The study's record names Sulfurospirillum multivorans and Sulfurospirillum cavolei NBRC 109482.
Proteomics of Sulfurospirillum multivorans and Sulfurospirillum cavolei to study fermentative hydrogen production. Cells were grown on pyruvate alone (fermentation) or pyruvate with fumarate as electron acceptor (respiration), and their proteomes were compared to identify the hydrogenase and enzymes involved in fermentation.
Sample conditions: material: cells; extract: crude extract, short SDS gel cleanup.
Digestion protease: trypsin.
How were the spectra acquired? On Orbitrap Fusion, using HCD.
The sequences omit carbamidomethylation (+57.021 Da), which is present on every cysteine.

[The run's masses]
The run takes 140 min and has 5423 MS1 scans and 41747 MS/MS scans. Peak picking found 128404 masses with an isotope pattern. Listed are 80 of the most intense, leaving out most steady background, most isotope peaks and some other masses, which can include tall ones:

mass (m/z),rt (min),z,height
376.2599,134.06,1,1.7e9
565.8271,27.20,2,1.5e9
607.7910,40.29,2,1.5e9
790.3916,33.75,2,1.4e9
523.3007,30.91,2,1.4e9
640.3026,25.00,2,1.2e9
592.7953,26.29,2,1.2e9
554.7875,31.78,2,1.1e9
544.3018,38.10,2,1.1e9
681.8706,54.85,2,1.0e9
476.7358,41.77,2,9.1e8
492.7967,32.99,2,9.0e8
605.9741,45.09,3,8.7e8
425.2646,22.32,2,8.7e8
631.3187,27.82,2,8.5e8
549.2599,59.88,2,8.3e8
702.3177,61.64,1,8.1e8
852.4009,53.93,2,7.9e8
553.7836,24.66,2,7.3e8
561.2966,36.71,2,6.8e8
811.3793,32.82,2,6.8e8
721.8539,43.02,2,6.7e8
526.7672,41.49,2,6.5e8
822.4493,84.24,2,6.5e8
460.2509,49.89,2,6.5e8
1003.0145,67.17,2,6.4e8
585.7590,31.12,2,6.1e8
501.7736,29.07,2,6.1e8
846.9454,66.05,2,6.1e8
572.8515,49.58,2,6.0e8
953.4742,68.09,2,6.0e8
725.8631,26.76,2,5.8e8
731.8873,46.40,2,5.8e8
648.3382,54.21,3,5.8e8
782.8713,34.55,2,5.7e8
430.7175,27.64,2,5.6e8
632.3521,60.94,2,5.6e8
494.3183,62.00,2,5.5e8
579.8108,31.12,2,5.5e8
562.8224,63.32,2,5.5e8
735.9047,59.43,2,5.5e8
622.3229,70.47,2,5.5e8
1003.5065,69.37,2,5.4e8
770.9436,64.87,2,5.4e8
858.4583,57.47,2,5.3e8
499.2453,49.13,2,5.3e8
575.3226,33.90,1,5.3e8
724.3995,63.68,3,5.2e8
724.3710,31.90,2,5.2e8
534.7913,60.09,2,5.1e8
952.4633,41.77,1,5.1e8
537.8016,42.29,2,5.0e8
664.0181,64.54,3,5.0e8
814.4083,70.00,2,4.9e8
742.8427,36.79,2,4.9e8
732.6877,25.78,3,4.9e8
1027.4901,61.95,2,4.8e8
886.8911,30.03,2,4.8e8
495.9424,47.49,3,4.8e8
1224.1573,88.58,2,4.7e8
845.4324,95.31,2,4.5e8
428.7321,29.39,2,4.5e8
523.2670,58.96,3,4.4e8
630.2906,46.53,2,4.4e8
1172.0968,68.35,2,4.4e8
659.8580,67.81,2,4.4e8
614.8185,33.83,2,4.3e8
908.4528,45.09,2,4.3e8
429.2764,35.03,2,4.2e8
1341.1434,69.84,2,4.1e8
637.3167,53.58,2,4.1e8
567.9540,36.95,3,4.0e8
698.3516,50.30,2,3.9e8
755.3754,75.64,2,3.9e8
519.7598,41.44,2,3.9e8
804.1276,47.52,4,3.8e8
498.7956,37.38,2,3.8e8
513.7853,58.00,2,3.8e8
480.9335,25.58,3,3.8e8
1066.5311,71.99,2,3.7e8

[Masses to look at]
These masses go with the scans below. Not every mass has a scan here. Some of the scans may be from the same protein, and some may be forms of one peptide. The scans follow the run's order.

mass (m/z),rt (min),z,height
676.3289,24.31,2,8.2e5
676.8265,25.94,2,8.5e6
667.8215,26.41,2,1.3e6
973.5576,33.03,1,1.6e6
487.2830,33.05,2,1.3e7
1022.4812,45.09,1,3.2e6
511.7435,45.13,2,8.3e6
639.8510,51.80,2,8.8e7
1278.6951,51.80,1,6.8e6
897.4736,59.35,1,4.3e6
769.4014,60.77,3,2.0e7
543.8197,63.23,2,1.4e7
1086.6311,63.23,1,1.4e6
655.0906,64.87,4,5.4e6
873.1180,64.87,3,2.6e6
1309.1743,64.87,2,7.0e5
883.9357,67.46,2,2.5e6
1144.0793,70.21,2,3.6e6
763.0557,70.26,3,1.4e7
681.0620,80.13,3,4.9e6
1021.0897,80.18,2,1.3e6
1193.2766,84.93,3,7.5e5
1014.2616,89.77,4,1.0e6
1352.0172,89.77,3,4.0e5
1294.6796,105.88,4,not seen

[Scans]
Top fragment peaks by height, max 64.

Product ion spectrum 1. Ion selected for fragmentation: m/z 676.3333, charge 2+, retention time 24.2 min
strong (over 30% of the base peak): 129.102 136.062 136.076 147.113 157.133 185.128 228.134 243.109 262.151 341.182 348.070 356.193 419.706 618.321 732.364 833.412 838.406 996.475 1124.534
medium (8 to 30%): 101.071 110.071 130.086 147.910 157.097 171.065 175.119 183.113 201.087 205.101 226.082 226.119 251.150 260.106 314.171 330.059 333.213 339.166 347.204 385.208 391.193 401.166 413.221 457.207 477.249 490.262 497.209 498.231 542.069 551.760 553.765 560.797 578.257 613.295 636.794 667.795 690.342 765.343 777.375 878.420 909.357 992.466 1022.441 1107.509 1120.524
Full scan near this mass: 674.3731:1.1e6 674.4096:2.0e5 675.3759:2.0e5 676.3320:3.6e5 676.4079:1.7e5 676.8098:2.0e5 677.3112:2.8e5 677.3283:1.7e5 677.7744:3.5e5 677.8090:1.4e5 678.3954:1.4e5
Suggested sequence: INQYTNGAVESR (confidence 99%)
Source protein: ATP synthase gamma chain (atpG, A0AA86DZ01)
Assigned peaks:
Q immonium 101.071
Y immonium 136.076
y1 175.119
b2 228.134
int. NGA 243.109
y2 262.151
b3-NH3 339.166
b3 356.193
y3 391.193
y4 490.262
y10-H2O++ 553.765
y6 618.321
y7 732.364
y8 833.412
y9 996.475
y10-NH3 1107.509
y10 1124.534

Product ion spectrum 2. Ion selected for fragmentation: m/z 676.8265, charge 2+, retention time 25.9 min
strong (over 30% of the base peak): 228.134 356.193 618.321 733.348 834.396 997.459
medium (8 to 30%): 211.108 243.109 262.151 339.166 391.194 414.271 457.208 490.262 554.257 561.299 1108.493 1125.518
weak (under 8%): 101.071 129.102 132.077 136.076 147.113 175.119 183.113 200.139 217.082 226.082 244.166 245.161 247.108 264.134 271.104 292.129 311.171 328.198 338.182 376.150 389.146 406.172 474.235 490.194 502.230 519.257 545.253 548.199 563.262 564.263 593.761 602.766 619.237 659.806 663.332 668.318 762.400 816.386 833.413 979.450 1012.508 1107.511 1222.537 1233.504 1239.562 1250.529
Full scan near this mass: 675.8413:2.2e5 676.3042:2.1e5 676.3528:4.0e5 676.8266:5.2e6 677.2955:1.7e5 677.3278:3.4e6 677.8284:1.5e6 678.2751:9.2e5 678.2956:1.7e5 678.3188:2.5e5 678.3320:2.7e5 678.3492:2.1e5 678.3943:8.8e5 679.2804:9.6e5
Against scan 1, this peptide measures about 0.99 Da heavier. Recurring here: scan 1's b2, b3, y1, y2, y3, y4 and y6. Shifted by that mass: scan 1's y7 to 733.348, y8 to 834.396, y9 to 997.459, y10 to 1125.518.
Suggested sequence: INQYTN[Deamidated]GAVESR (confidence 99%)
Source protein: ATP synthase gamma chain (atpG, A0AA86DZ01)
Assigned peaks:
Q immonium 101.071
Y immonium 136.076
y1 175.119
a2 200.139
b2-NH3 211.108
int. TN[Deamidated] 217.082
b2 228.134
int. NQ 243.109
y2 262.151
int. QY-CO 264.134
int. QY 292.129
a3 328.198
b3-H2O 338.182
b3-NH3 339.166
b3 356.193
y3 391.194
int. NQY 406.172
y4 490.262
b4-NH3 502.230
b4 519.257
y10-H2O++ 554.257
y5 561.299
y10++ 563.262
y6 618.321
p-NH3++ 668.318
y7 733.348
y8-H2O 816.386
y8 834.396
y9-H2O 979.450
y9 997.459
y10-H2O 1107.511
y10-NH3 1108.493
y10 1125.518
y11-NH3 1222.537
y11 1239.562

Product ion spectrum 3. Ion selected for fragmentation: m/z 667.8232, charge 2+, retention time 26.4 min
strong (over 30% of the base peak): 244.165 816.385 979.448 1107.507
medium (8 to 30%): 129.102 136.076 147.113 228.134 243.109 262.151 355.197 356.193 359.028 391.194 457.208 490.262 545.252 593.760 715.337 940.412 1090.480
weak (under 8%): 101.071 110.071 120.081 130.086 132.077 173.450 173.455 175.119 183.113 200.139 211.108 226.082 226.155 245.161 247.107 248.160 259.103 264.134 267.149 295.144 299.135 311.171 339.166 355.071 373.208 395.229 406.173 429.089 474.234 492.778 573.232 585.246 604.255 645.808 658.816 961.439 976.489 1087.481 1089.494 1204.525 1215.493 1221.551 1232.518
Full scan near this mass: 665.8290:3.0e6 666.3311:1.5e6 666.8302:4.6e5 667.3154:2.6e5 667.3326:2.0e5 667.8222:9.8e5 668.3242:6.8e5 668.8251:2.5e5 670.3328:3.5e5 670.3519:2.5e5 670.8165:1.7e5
Compared with scan 1, this peptide measures about 17.02 Da lighter. Recurring here: that scan's b2, b3, y1, y2, y3 and y4. Shifted by that mass: scan 1's y7 to 715.337, y8 to 816.385, y9 to 979.448, y10 to 1107.507.
Suggested sequence: INQYTN[Ammonia-loss]GAVESR (confidence 70%)
Source protein: ATP synthase gamma chain (atpG, A0AA86DZ01), if the peptide is right
Assigned peaks:
Q immonium 101.071
Y immonium 136.076
y1 175.119
a2 200.139
b2-NH3 211.108
int. N[Ammonia-loss]GA 226.082
b2 228.134
int. NQ 243.109
y2 262.151
b3-NH3 339.166
b3 356.193
y3 391.194
int. NQY 406.173
y4 490.262
y10-H2O++ 545.252
p-H2O++ 658.816
y7 715.337
y8 816.385
y9-H2O 961.439
y9 979.448
y10-H2O 1089.494
y10-NH3 1090.480
y10 1107.507
y11-NH3 1204.525
y11 1221.551

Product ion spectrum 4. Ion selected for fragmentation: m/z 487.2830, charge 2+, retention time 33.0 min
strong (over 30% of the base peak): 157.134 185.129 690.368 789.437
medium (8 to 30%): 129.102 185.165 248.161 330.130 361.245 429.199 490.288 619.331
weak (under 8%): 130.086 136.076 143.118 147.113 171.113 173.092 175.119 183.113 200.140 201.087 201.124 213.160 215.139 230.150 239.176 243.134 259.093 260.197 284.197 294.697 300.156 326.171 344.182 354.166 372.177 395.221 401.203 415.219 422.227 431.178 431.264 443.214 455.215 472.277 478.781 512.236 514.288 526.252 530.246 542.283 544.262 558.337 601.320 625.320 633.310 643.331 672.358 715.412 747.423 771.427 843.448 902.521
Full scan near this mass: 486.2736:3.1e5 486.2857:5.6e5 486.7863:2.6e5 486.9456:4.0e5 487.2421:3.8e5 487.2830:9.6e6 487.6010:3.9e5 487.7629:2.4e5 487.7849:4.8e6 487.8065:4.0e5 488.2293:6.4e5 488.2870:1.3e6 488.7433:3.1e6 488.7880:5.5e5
Suggested sequence: ALVAEEITK (confidence 99%)
Source protein: 2-isopropylmalate synthase (leuA, A0AA86AMP9)
Assigned peaks:
y1-H2O 129.102
y1-NH3 130.086
int. VA-CO 143.118
y1 147.113
a2 157.134
int. VA 171.113
int. AE-CO 173.092
b2 185.129
int. LV-CO 185.165
int. AE 201.087
int. LV 213.160
int. IT 215.139
y2-H2O 230.150
int. EI 243.134
y2 248.161
int. EE 259.093
b3 284.197
int. VAE 300.156
int. EIT-H2O 326.171
int. AEE 330.130
int. EIT 344.182
int. EEI-H2O 354.166
y3 361.245
int. EEI 372.177
y7++ 395.221
int. VAEE 429.199
int. AEEI 443.214
y4-H2O 472.277
y4 490.288
y5-H2O 601.320
y5 619.331
y6-H2O 672.358
y6 690.368
y7-H2O 771.427
y7 789.437
y8 902.521

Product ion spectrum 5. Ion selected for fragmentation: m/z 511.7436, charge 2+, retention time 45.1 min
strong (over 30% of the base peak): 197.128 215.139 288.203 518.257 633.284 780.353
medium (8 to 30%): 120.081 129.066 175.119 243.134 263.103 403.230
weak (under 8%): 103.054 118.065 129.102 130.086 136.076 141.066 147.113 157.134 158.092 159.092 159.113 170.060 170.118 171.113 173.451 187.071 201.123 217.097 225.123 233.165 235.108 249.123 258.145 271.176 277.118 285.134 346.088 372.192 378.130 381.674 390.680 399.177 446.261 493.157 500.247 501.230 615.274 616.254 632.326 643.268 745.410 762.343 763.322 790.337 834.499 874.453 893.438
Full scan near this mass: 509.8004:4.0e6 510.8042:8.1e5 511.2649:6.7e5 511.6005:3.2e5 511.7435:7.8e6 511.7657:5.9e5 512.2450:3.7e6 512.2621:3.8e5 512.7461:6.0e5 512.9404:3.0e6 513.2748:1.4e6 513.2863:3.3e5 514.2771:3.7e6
Suggested sequence: EIFDDDLR (confidence 99%)
Source protein: 2-isopropylmalate synthase (leuA, A0AA86AMP9)
Assigned peaks:
F immonium 120.081
y1-NH3 158.092
y1 175.119
a2 215.139
b2-H2O 225.123
int. FD-CO 235.108
b2 243.134
int. FD 263.103
y2-NH3 271.176
y2 288.203
int. DDD 346.088
b3-H2O 372.192
int. FDD 378.130
y6-H2O++ 381.674
y6++ 390.680
y3 403.230
int. FDDD 493.157
y4-H2O 500.247
y4-NH3 501.230
y4 518.257
y5-H2O 615.274
y5-NH3 616.254
y5 633.284
y6-H2O 762.343
y6-NH3 763.322
y6 780.353
y7 893.438
Probably co-isolated: FELGEGLEK/2 at m/z 511.26, with y1 147.113, b2 277.118, y4 446.261, y6 632.326, y7 745.410, y8 874.453

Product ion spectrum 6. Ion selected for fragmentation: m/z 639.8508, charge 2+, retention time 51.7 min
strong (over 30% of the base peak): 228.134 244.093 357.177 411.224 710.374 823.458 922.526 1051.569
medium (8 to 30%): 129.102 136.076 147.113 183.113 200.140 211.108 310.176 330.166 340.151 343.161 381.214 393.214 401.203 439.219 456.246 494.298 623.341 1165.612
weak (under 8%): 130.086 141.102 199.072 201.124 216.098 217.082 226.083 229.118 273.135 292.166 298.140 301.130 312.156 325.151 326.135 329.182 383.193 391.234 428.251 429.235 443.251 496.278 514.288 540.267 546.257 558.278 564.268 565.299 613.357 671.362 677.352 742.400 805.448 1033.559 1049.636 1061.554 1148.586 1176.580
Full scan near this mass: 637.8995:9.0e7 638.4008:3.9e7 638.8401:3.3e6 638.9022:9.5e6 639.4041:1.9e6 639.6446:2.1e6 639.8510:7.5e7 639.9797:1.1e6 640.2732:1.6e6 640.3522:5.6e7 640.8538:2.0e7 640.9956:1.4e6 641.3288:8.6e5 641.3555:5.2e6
Suggested sequence: INEVLSEIAYK (confidence 99%)
Source protein: ATP synthase gamma chain (atpG, A0AA86DZ01)
Assigned peaks:
y1-H2O 129.102
y1-NH3 130.086
Y immonium 136.076
y1 147.113
int. LS-H2O 183.113
int. SE-H2O 199.072
a2 200.140
int. LS 201.124
b2-NH3 211.108
int. NE-CO 216.098
int. SE 217.082
int. NE-H2O 226.083
b2 228.134
int. EV 229.118
int. NE 244.093
y2-H2O 292.166
y2 310.176
int. LSE-H2O 312.156
int. NEV-H2O 325.151
a3 329.182
int. LSE 330.166
b3-NH3 340.151
int. NEV 343.161
b3 357.177
y3 381.214
int. SEIA 401.203
a4 428.251
int. EVLS 429.235
b4-NH3 439.219
int. LSEI 443.251
b4 456.246
y4 494.298
y5 623.341
y6 710.374
y7-H2O 805.448
y7 823.458
y8 922.526
y9-H2O 1033.559
y9 1051.569
y10-NH3 1148.586
y10 1165.612

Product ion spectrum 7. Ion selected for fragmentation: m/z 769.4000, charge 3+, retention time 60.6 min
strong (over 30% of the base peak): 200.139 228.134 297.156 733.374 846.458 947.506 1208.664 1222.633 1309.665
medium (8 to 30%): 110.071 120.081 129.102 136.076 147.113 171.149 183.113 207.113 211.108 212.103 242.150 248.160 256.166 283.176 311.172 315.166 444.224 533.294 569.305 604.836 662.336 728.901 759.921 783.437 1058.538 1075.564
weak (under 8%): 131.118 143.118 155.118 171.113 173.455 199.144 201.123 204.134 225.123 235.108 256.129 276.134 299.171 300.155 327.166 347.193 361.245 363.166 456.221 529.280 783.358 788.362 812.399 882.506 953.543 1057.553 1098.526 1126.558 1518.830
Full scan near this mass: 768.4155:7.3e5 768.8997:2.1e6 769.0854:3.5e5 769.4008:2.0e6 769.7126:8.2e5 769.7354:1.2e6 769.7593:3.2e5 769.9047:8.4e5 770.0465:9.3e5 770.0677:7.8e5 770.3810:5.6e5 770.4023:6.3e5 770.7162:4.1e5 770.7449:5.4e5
Suggested sequence: LQLSDCAPGGVPSAAVTILHDGK (confidence 90%)
Source protein: 2-isopropylmalate synthase (leuA, A0AA86AMP9)
Assigned peaks:
H immonium 110.071
y1-H2O 129.102
y1 147.113
y2 204.134
b2-NH3 225.123
b2 242.150
y4 456.221
y5 569.305
y12++ 604.836
y16++ 759.921
y7 783.437
b7 788.362
y8 882.506
y9 953.543
b11 1098.526
y12 1208.664
y16 1518.830
Probably co-isolated: NLSFQTIAEGDLTK/2 at m/z 768.90, with b2 228.134, y2 248.160, b3 315.166, y3 361.245, y5 533.294, y6 662.336, y7 733.374, y8 846.458, y9 947.506, y10 1075.564, y11 1222.633, y12 1309.665

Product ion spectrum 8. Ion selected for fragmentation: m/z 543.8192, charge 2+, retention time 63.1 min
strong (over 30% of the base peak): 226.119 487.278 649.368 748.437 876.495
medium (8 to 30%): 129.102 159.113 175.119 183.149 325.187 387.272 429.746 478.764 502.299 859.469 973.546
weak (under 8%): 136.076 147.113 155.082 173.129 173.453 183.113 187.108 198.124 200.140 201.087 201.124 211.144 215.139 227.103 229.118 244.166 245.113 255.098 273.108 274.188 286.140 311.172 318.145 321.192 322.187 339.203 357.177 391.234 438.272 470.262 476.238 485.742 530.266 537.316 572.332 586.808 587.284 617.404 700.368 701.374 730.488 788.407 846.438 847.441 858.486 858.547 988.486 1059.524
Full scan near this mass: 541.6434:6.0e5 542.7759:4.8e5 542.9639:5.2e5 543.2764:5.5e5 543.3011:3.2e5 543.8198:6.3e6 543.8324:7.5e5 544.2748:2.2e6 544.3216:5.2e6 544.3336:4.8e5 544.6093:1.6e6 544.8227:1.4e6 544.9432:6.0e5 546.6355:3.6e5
Suggested sequence: IPQVFDLVR (confidence 99%)
Source protein: 2-isopropylmalate synthase (leuA, A0AA86AMP9)
Assigned peaks:
y1 175.119
a2 183.149
int. PQ-CO 198.124
int. DL-CO 201.124
b2 211.144
int. PQ 226.119
int. DL 229.118
y2 274.188
b3-H2O 321.192
y5++ 325.187
b3 339.203
y3 387.272
y7-H2O++ 429.746
b4 438.272
y8-NH3++ 478.764
y8++ 487.278
y4 502.299
int. PQVFD 587.284
y5 649.368
b6 700.368
y6 748.437
y7-H2O 858.486
y7-NH3 859.469
y7 876.495
y8 973.546

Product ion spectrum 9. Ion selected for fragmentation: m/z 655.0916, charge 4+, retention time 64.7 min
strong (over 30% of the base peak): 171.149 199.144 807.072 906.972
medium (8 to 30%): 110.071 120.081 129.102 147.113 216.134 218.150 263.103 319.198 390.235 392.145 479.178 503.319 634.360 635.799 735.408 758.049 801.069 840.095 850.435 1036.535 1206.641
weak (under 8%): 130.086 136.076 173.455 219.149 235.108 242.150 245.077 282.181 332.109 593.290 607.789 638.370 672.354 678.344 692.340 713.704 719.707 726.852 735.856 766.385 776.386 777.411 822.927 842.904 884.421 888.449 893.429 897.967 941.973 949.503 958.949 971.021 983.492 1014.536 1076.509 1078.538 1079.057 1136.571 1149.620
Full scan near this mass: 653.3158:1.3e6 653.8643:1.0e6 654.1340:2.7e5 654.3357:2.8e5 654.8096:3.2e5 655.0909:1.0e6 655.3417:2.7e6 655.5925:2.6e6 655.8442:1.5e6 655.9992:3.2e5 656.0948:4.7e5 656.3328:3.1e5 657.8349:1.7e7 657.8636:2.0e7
Suggested sequence: VVFDESKPAIMGHGLSVDTMLATAK (confidence 99%)
Source protein: 2-isopropylmalate synthase (leuA, A0AA86AMP9)
Assigned peaks:
H immonium 110.071
F immonium 120.081
y1-H2O 129.102
y1-NH3 130.086
y1 147.113
a2 171.149
b2 199.144
int. SK 216.134
y2 218.150
int. FD-CO 235.108
int. DE 245.077
int. FD 263.103
int. PAI 282.181
y3 319.198
int. DES 332.109
y4 390.235
int. FDE 392.145
int. FDES 479.178
y5 503.319
y6 634.360
y13++ 672.354
y21+++ 719.707
y7 735.408
y22+++ 758.049
y15++ 766.385
y23+++ 807.072
y16++ 822.927
y24+++ 840.095
y8 850.435
y18-H2O++ 897.967
y18++ 906.972
b18++ 941.973
y9 949.503
y19++ 971.021
b19-H2O++ 983.492
y20++ 1014.536
y10 1036.535
y21++ 1079.057
y22++ 1136.571
y11 1149.620
y12 1206.641

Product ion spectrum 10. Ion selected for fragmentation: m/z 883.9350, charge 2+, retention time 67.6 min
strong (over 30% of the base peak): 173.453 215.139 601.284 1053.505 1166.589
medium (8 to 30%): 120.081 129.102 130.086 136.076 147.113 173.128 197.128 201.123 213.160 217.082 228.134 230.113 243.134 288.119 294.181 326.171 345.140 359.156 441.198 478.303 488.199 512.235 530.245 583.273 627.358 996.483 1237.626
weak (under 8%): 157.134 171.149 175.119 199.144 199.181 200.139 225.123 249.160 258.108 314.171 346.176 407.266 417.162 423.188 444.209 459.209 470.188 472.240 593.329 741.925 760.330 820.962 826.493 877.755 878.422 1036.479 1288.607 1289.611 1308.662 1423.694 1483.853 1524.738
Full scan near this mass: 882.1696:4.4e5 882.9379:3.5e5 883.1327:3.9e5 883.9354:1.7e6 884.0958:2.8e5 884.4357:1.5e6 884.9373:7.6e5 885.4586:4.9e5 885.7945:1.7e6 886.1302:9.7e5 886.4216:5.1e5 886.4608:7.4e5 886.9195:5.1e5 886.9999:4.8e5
Suggested sequence: EITDAAIGNGTMDAIFK (confidence 99%)
Source protein: 2-isopropylmalate synthase (leuA, A0AA86AMP9)
Assigned peaks:
F immonium 120.081
y1-H2O 129.102
y1-NH3 130.086
y1 147.113
a2 215.139
int. TD 217.082
b2-H2O 225.123
b2 243.134
int. DAA 258.108
int. TDA 288.119
y2 294.181
b3-H2O 326.171
int. TDAA 359.156
y3 407.266
b4-H2O 441.198
b4 459.209
y4 478.303
b5-H2O 512.235
b5 530.245
b6-H2O 583.273
y5 593.329
b6 601.284
y9 996.483
y10-NH3 1036.479
y10 1053.505
y11 1166.589
y12 1237.626
y13 1308.662
y14 1423.694
y15 1524.738

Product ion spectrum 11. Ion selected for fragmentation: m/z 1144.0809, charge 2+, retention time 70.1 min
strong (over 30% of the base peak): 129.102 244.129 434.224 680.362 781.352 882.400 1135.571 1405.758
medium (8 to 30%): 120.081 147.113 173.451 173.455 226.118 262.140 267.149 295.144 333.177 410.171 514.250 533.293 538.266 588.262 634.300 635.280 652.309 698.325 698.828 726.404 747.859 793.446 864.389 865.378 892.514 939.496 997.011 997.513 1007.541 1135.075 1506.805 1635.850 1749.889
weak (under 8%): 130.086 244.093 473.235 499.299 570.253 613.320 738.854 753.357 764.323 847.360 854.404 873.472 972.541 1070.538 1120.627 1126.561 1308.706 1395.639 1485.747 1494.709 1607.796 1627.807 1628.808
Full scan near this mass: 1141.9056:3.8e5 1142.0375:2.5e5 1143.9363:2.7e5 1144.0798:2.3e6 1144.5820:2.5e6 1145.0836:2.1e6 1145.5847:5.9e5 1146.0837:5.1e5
Suggested sequence: FFDKNETPSTIDVIFVTADK (confidence 99%)
Source protein: ATP synthase gamma chain (atpG, A0AA86DZ01)
Assigned peaks:
F immonium 120.081
y1-H2O 129.102
y1-NH3 130.086
y1 147.113
int. NE 244.093
y2-H2O 244.129
y2 262.140
a2 267.149
b2 295.144
y3 333.177
b3 410.171
y4 434.224
int. KNET 473.235
int. PSTID 514.250
y5 533.293
b4 538.266
int. PSTIDV 613.320
b5-H2O 634.300
b5-NH3 635.280
b5 652.309
y6 680.362
b12++ 698.325
b12++ 13C 698.828
b13-H2O++ 738.854
b13++ 747.859
a6 753.357
b6-NH3 764.323
b6 781.352
y7 793.446
a7 854.404
b7-H2O 864.389
b7-NH3 865.378
b7 882.400
y8 892.514
y17++ 939.496
y18++ 997.011
y18++ 13C 997.513
y9 1007.541
y19++ 1070.538
y10 1120.627
p-H2O++ 1135.075
p-NH3++ 1135.571
y12 1308.706
b12 1395.639
y13 1405.758
b13 1494.709
y14 1506.805
b14 1607.796
y15 1635.850
y16 1749.889

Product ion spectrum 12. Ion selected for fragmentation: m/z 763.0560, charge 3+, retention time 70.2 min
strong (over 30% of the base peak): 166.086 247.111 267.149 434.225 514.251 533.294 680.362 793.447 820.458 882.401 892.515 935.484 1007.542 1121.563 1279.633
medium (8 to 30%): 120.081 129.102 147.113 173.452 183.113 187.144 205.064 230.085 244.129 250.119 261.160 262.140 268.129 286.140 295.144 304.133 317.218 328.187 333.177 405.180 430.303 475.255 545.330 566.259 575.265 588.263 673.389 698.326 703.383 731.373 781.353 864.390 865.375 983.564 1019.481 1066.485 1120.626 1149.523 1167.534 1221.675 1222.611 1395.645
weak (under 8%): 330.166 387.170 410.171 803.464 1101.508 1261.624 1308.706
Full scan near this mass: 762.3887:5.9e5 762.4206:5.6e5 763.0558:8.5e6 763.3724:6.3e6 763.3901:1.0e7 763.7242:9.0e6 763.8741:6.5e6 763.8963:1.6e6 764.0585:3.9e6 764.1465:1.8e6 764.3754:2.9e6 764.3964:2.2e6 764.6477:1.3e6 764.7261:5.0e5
The same neutral mass as scan 11, at another charge and at about the same time. Recurring here: scan 11's y4, y5, y6, y7, y8, y9, y10 and y12.
Suggested sequence: FFDKNETPSTIDVIFVTADK (confidence 99%)
Source protein: ATP synthase gamma chain (atpG, A0AA86DZ01)
Assigned peaks:
F immonium 120.081
y1-H2O 129.102
y1 147.113
y2-H2O 244.129
int. IF 261.160
y2 262.140
y5++ 267.149
int. TPS-H2O 268.129
int. TPS 286.140
b2 295.144
int. IDV 328.187
int. TID 330.166
y3 333.177
b3 410.171
y4 434.225
int. DVIF 475.255
int. PSTID 514.251
y5 533.294
b10-H2O++ 575.265
y6 680.362
b12++ 698.326
y13++ 703.383
b6 781.353
y7 793.447
b7-H2O 864.390
b7-NH3 865.375
b7 882.401
y8 892.515
y9 1007.542
b9 1066.485
y10 1120.626
b10-H2O 1149.523
b10 1167.534
y11 1221.675
y12 1308.706
b12 1395.645
Probably co-isolated: VM[Oxidation]GTWDFGADLGLK/2 at m/z 763.37, with b2 247.111, b3 304.133, y3 317.218, b4 405.180, y4 430.303, y5 545.330, y7 673.389, y8 820.458, y9 935.484, y10 1121.563, y11 1222.611, y12 1279.633

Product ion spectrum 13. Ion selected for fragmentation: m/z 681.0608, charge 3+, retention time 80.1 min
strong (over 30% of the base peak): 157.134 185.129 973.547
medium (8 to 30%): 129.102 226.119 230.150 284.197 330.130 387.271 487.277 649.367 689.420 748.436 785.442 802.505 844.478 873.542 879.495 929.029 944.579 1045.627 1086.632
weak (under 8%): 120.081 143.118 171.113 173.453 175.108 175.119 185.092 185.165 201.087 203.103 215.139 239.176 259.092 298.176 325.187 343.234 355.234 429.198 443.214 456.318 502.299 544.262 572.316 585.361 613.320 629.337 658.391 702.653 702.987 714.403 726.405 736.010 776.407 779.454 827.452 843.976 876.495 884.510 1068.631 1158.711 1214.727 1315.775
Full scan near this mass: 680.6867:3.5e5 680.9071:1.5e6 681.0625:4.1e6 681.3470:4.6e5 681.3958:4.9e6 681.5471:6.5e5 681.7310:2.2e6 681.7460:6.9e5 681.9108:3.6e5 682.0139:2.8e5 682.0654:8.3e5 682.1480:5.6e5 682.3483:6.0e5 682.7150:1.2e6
Against scan 8, the neutral mass is about 954.54 Da heavier. Recurring here: that scan's y3, y4, y5, y5++, y6, y7, y8 and y8++.
Suggested sequence: ALVAEEITKIPQVFDLVR (confidence 99%)
Source protein: 2-isopropylmalate synthase (leuA, A0AA86AMP9)
Assigned peaks:
F immonium 120.081
int. VA-CO 143.118
a2 157.134
int. VA 171.113
y1 175.119
b2 185.129
int. AE 201.087
int. IT 215.139
int. PQ 226.119
int. TK 230.150
int. EE 259.092
b3 284.197
y5++ 325.187
int. AEE 330.130
int. ITK 343.234
b4 355.234
y3 387.271
int. VAEE 429.198
int. AEEI 443.214
int. ITKI 456.318
y8++ 487.277
y4 502.299
b6 613.320
y5 649.367
y11++ 658.391
b7 726.405
y6 748.436
y13++ 779.454
b8 827.452
y14++ 843.976
y14++ 13C 844.478
y7 876.495
y15++ 879.495
y16++ 929.029
y8 973.547
b10 1068.631
y9 1086.632
y10 1214.727
y11 1315.775
Probably co-isolated: TTLTAAISAVLATK/2 at m/z 680.91, with b2 203.103, y7 689.420, y8 802.505, y9 873.542, y10 944.579, y11 1045.627, y12 1158.711

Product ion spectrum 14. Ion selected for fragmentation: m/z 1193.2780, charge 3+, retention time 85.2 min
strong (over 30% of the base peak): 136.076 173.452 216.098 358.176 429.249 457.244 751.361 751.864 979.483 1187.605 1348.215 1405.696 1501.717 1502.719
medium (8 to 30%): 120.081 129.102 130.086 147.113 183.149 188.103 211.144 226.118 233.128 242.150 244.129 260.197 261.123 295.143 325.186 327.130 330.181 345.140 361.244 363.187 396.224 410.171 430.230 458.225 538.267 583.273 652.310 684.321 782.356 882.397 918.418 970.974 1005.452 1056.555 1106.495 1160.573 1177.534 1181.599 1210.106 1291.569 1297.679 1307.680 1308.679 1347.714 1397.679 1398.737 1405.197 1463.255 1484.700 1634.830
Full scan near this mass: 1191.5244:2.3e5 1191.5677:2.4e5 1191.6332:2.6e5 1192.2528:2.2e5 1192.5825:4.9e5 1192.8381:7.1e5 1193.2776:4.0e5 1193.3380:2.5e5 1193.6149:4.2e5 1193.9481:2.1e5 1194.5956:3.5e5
Suggested sequence: FFDKNETPSTIDVIFVTADKGLCGGFNIQTIK isolated at M+2 (confidence 80%); or FFDKNETPSTIDVIFVTADKGLCGGFN[Deamidated]IQTIK isolated at M+1 (confidence 5%)
The 1 Da shift has two readings: isotope or deamidation.
Source protein: ATP synthase gamma chain (atpG, A0AA86DZ01)
Assigned peaks, taking the likeliest candidate:
F immonium 120.081
y1-H2O 129.102
y1-NH3 130.086
y1 147.113
y2 260.197
b4-NH3++ 261.123
b2 295.143
y3 361.244
b3 410.171
b4 538.267
b5 652.310
b7 882.397
y12 1307.680
y12 13C 1308.679
y25++ 1347.714
y25++ 13C 1348.215

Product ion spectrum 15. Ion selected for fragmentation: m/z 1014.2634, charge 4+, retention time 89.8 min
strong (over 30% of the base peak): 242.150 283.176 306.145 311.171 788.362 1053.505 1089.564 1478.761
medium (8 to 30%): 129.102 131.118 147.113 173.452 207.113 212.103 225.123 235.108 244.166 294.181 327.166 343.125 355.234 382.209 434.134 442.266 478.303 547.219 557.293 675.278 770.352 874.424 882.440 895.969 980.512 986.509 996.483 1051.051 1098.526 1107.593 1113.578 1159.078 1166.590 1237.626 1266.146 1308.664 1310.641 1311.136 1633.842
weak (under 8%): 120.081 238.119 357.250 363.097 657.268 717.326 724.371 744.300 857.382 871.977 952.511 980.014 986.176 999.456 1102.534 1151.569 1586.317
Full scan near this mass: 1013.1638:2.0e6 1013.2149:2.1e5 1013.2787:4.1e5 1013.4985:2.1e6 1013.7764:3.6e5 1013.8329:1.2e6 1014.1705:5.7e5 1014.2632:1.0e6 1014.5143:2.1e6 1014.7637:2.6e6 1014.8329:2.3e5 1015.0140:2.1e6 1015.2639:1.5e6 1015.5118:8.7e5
Compared with scan 7, the neutral mass is about 1747.85 Da heavier. The peaks in common include that scan's b2, b7, b11 and y1. Shifted by that mass, divided by the ion's charge: scan 7's y12++ to 1478.761 (y29++ here), y16++ to 1633.842 (y33++ here).
Suggested sequence: LQLSDCAPGGVPSAAVTILHDGKEITDAAIGNGTMDAIFK (confidence 99%)
Source protein: 2-isopropylmalate synthase (leuA, A0AA86AMP9)
Assigned peaks:
F immonium 120.081
y1-H2O 129.102
y1 147.113
int. PGG 212.103
b2-NH3 225.123
b2 242.150
y2 294.181
int. PGGV 311.171
int. PSAA 327.166
b3 355.234
int. SDC 363.097
int. SDCA 434.134
b4 442.266
y4 478.303
b5 557.293
b6 717.326
y6 724.371
b7-H2O 770.352
b7 788.362
y8 882.440
y29+++ 986.176
y29+++ 13C 986.509
y9 996.483
b10 999.456
y10 1053.505
y33+++ 1089.564
b11 1098.526
y21++ 1102.534
y22++ 1159.078
y11 1166.590
y12 1237.626
y24++ 1266.146
y13 1308.664
y29++ 1478.761
y33++ 1633.842

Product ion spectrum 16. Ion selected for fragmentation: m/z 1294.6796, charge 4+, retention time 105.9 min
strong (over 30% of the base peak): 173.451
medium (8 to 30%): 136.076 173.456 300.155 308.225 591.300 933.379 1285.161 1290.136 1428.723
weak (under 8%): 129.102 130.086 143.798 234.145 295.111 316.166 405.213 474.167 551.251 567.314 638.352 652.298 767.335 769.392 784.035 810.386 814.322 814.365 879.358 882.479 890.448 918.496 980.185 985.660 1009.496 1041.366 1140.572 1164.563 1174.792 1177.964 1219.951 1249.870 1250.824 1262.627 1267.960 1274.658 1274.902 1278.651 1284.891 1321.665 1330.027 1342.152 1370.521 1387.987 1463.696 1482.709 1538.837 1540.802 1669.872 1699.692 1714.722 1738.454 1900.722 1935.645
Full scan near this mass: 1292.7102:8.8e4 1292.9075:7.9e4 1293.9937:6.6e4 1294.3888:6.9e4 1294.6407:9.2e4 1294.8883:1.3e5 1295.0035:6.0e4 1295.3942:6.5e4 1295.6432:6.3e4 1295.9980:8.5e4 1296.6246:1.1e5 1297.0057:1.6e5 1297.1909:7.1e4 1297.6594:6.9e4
Suggested sequence: none found

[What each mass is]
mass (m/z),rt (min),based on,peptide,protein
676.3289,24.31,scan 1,INQYTNGAVESR,atpG
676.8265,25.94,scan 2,INQYTN[Deamidated]GAVESR,atpG
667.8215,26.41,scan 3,INQYTN[Ammonia-loss]GAVESR (uncertain),"atpG, if the peptide is right"
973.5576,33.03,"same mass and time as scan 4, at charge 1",ALVAEEITK,leuA
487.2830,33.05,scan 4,ALVAEEITK,leuA
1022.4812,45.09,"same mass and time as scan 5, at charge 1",EIFDDDLR,leuA
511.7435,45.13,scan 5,EIFDDDLR,leuA
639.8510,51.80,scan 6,INEVLSEIAYK,atpG
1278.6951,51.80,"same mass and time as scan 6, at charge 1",INEVLSEIAYK,atpG
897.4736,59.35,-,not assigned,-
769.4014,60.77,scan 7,LQLSDCAPGGVPSAAVTILHDGK,leuA
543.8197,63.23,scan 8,IPQVFDLVR,leuA
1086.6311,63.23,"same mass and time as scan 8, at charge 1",IPQVFDLVR,leuA
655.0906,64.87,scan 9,VVFDESKPAIMGHGLSVDTMLATAK,leuA
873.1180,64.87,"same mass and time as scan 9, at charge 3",VVFDESKPAIMGHGLSVDTMLATAK,leuA
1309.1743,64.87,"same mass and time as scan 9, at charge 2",VVFDESKPAIMGHGLSVDTMLATAK,leuA
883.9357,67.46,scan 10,EITDAAIGNGTMDAIFK,leuA
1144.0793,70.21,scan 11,FFDKNETPSTIDVIFVTADK,atpG
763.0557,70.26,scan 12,FFDKNETPSTIDVIFVTADK,atpG
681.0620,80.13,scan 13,ALVAEEITKIPQVFDLVR,leuA
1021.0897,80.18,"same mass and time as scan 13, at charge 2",ALVAEEITKIPQVFDLVR,leuA
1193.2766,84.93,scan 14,FFDKNETPSTIDVIFVTADKGLCGGFNIQTIK isolated at M+2 (uncertain),atpG
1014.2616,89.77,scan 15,LQLSDCAPGGVPSAAVTILHDGKEITDAAIGNGTMDAIFK,leuA
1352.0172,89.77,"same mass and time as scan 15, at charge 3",LQLSDCAPGGVPSAAVTILHDGKEITDAAIGNGTMDAIFK,leuA
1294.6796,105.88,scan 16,not assigned,-

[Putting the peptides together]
- Scans 1, 2, 6, 11, 12 and 14: 4 peptides of ATP synthase gamma chain (atpG, A0AA86DZ01). These scans cover residues 49-103 of its 294 residues. Scan 3 may belong here too.
- Scans 4, 5, 7, 8, 9, 10, 13 and 15: 8 peptides of 2-isopropylmalate synthase (leuA, A0AA86AMP9). These scans cover residues 369-434 and 468-492 of its 519 residues.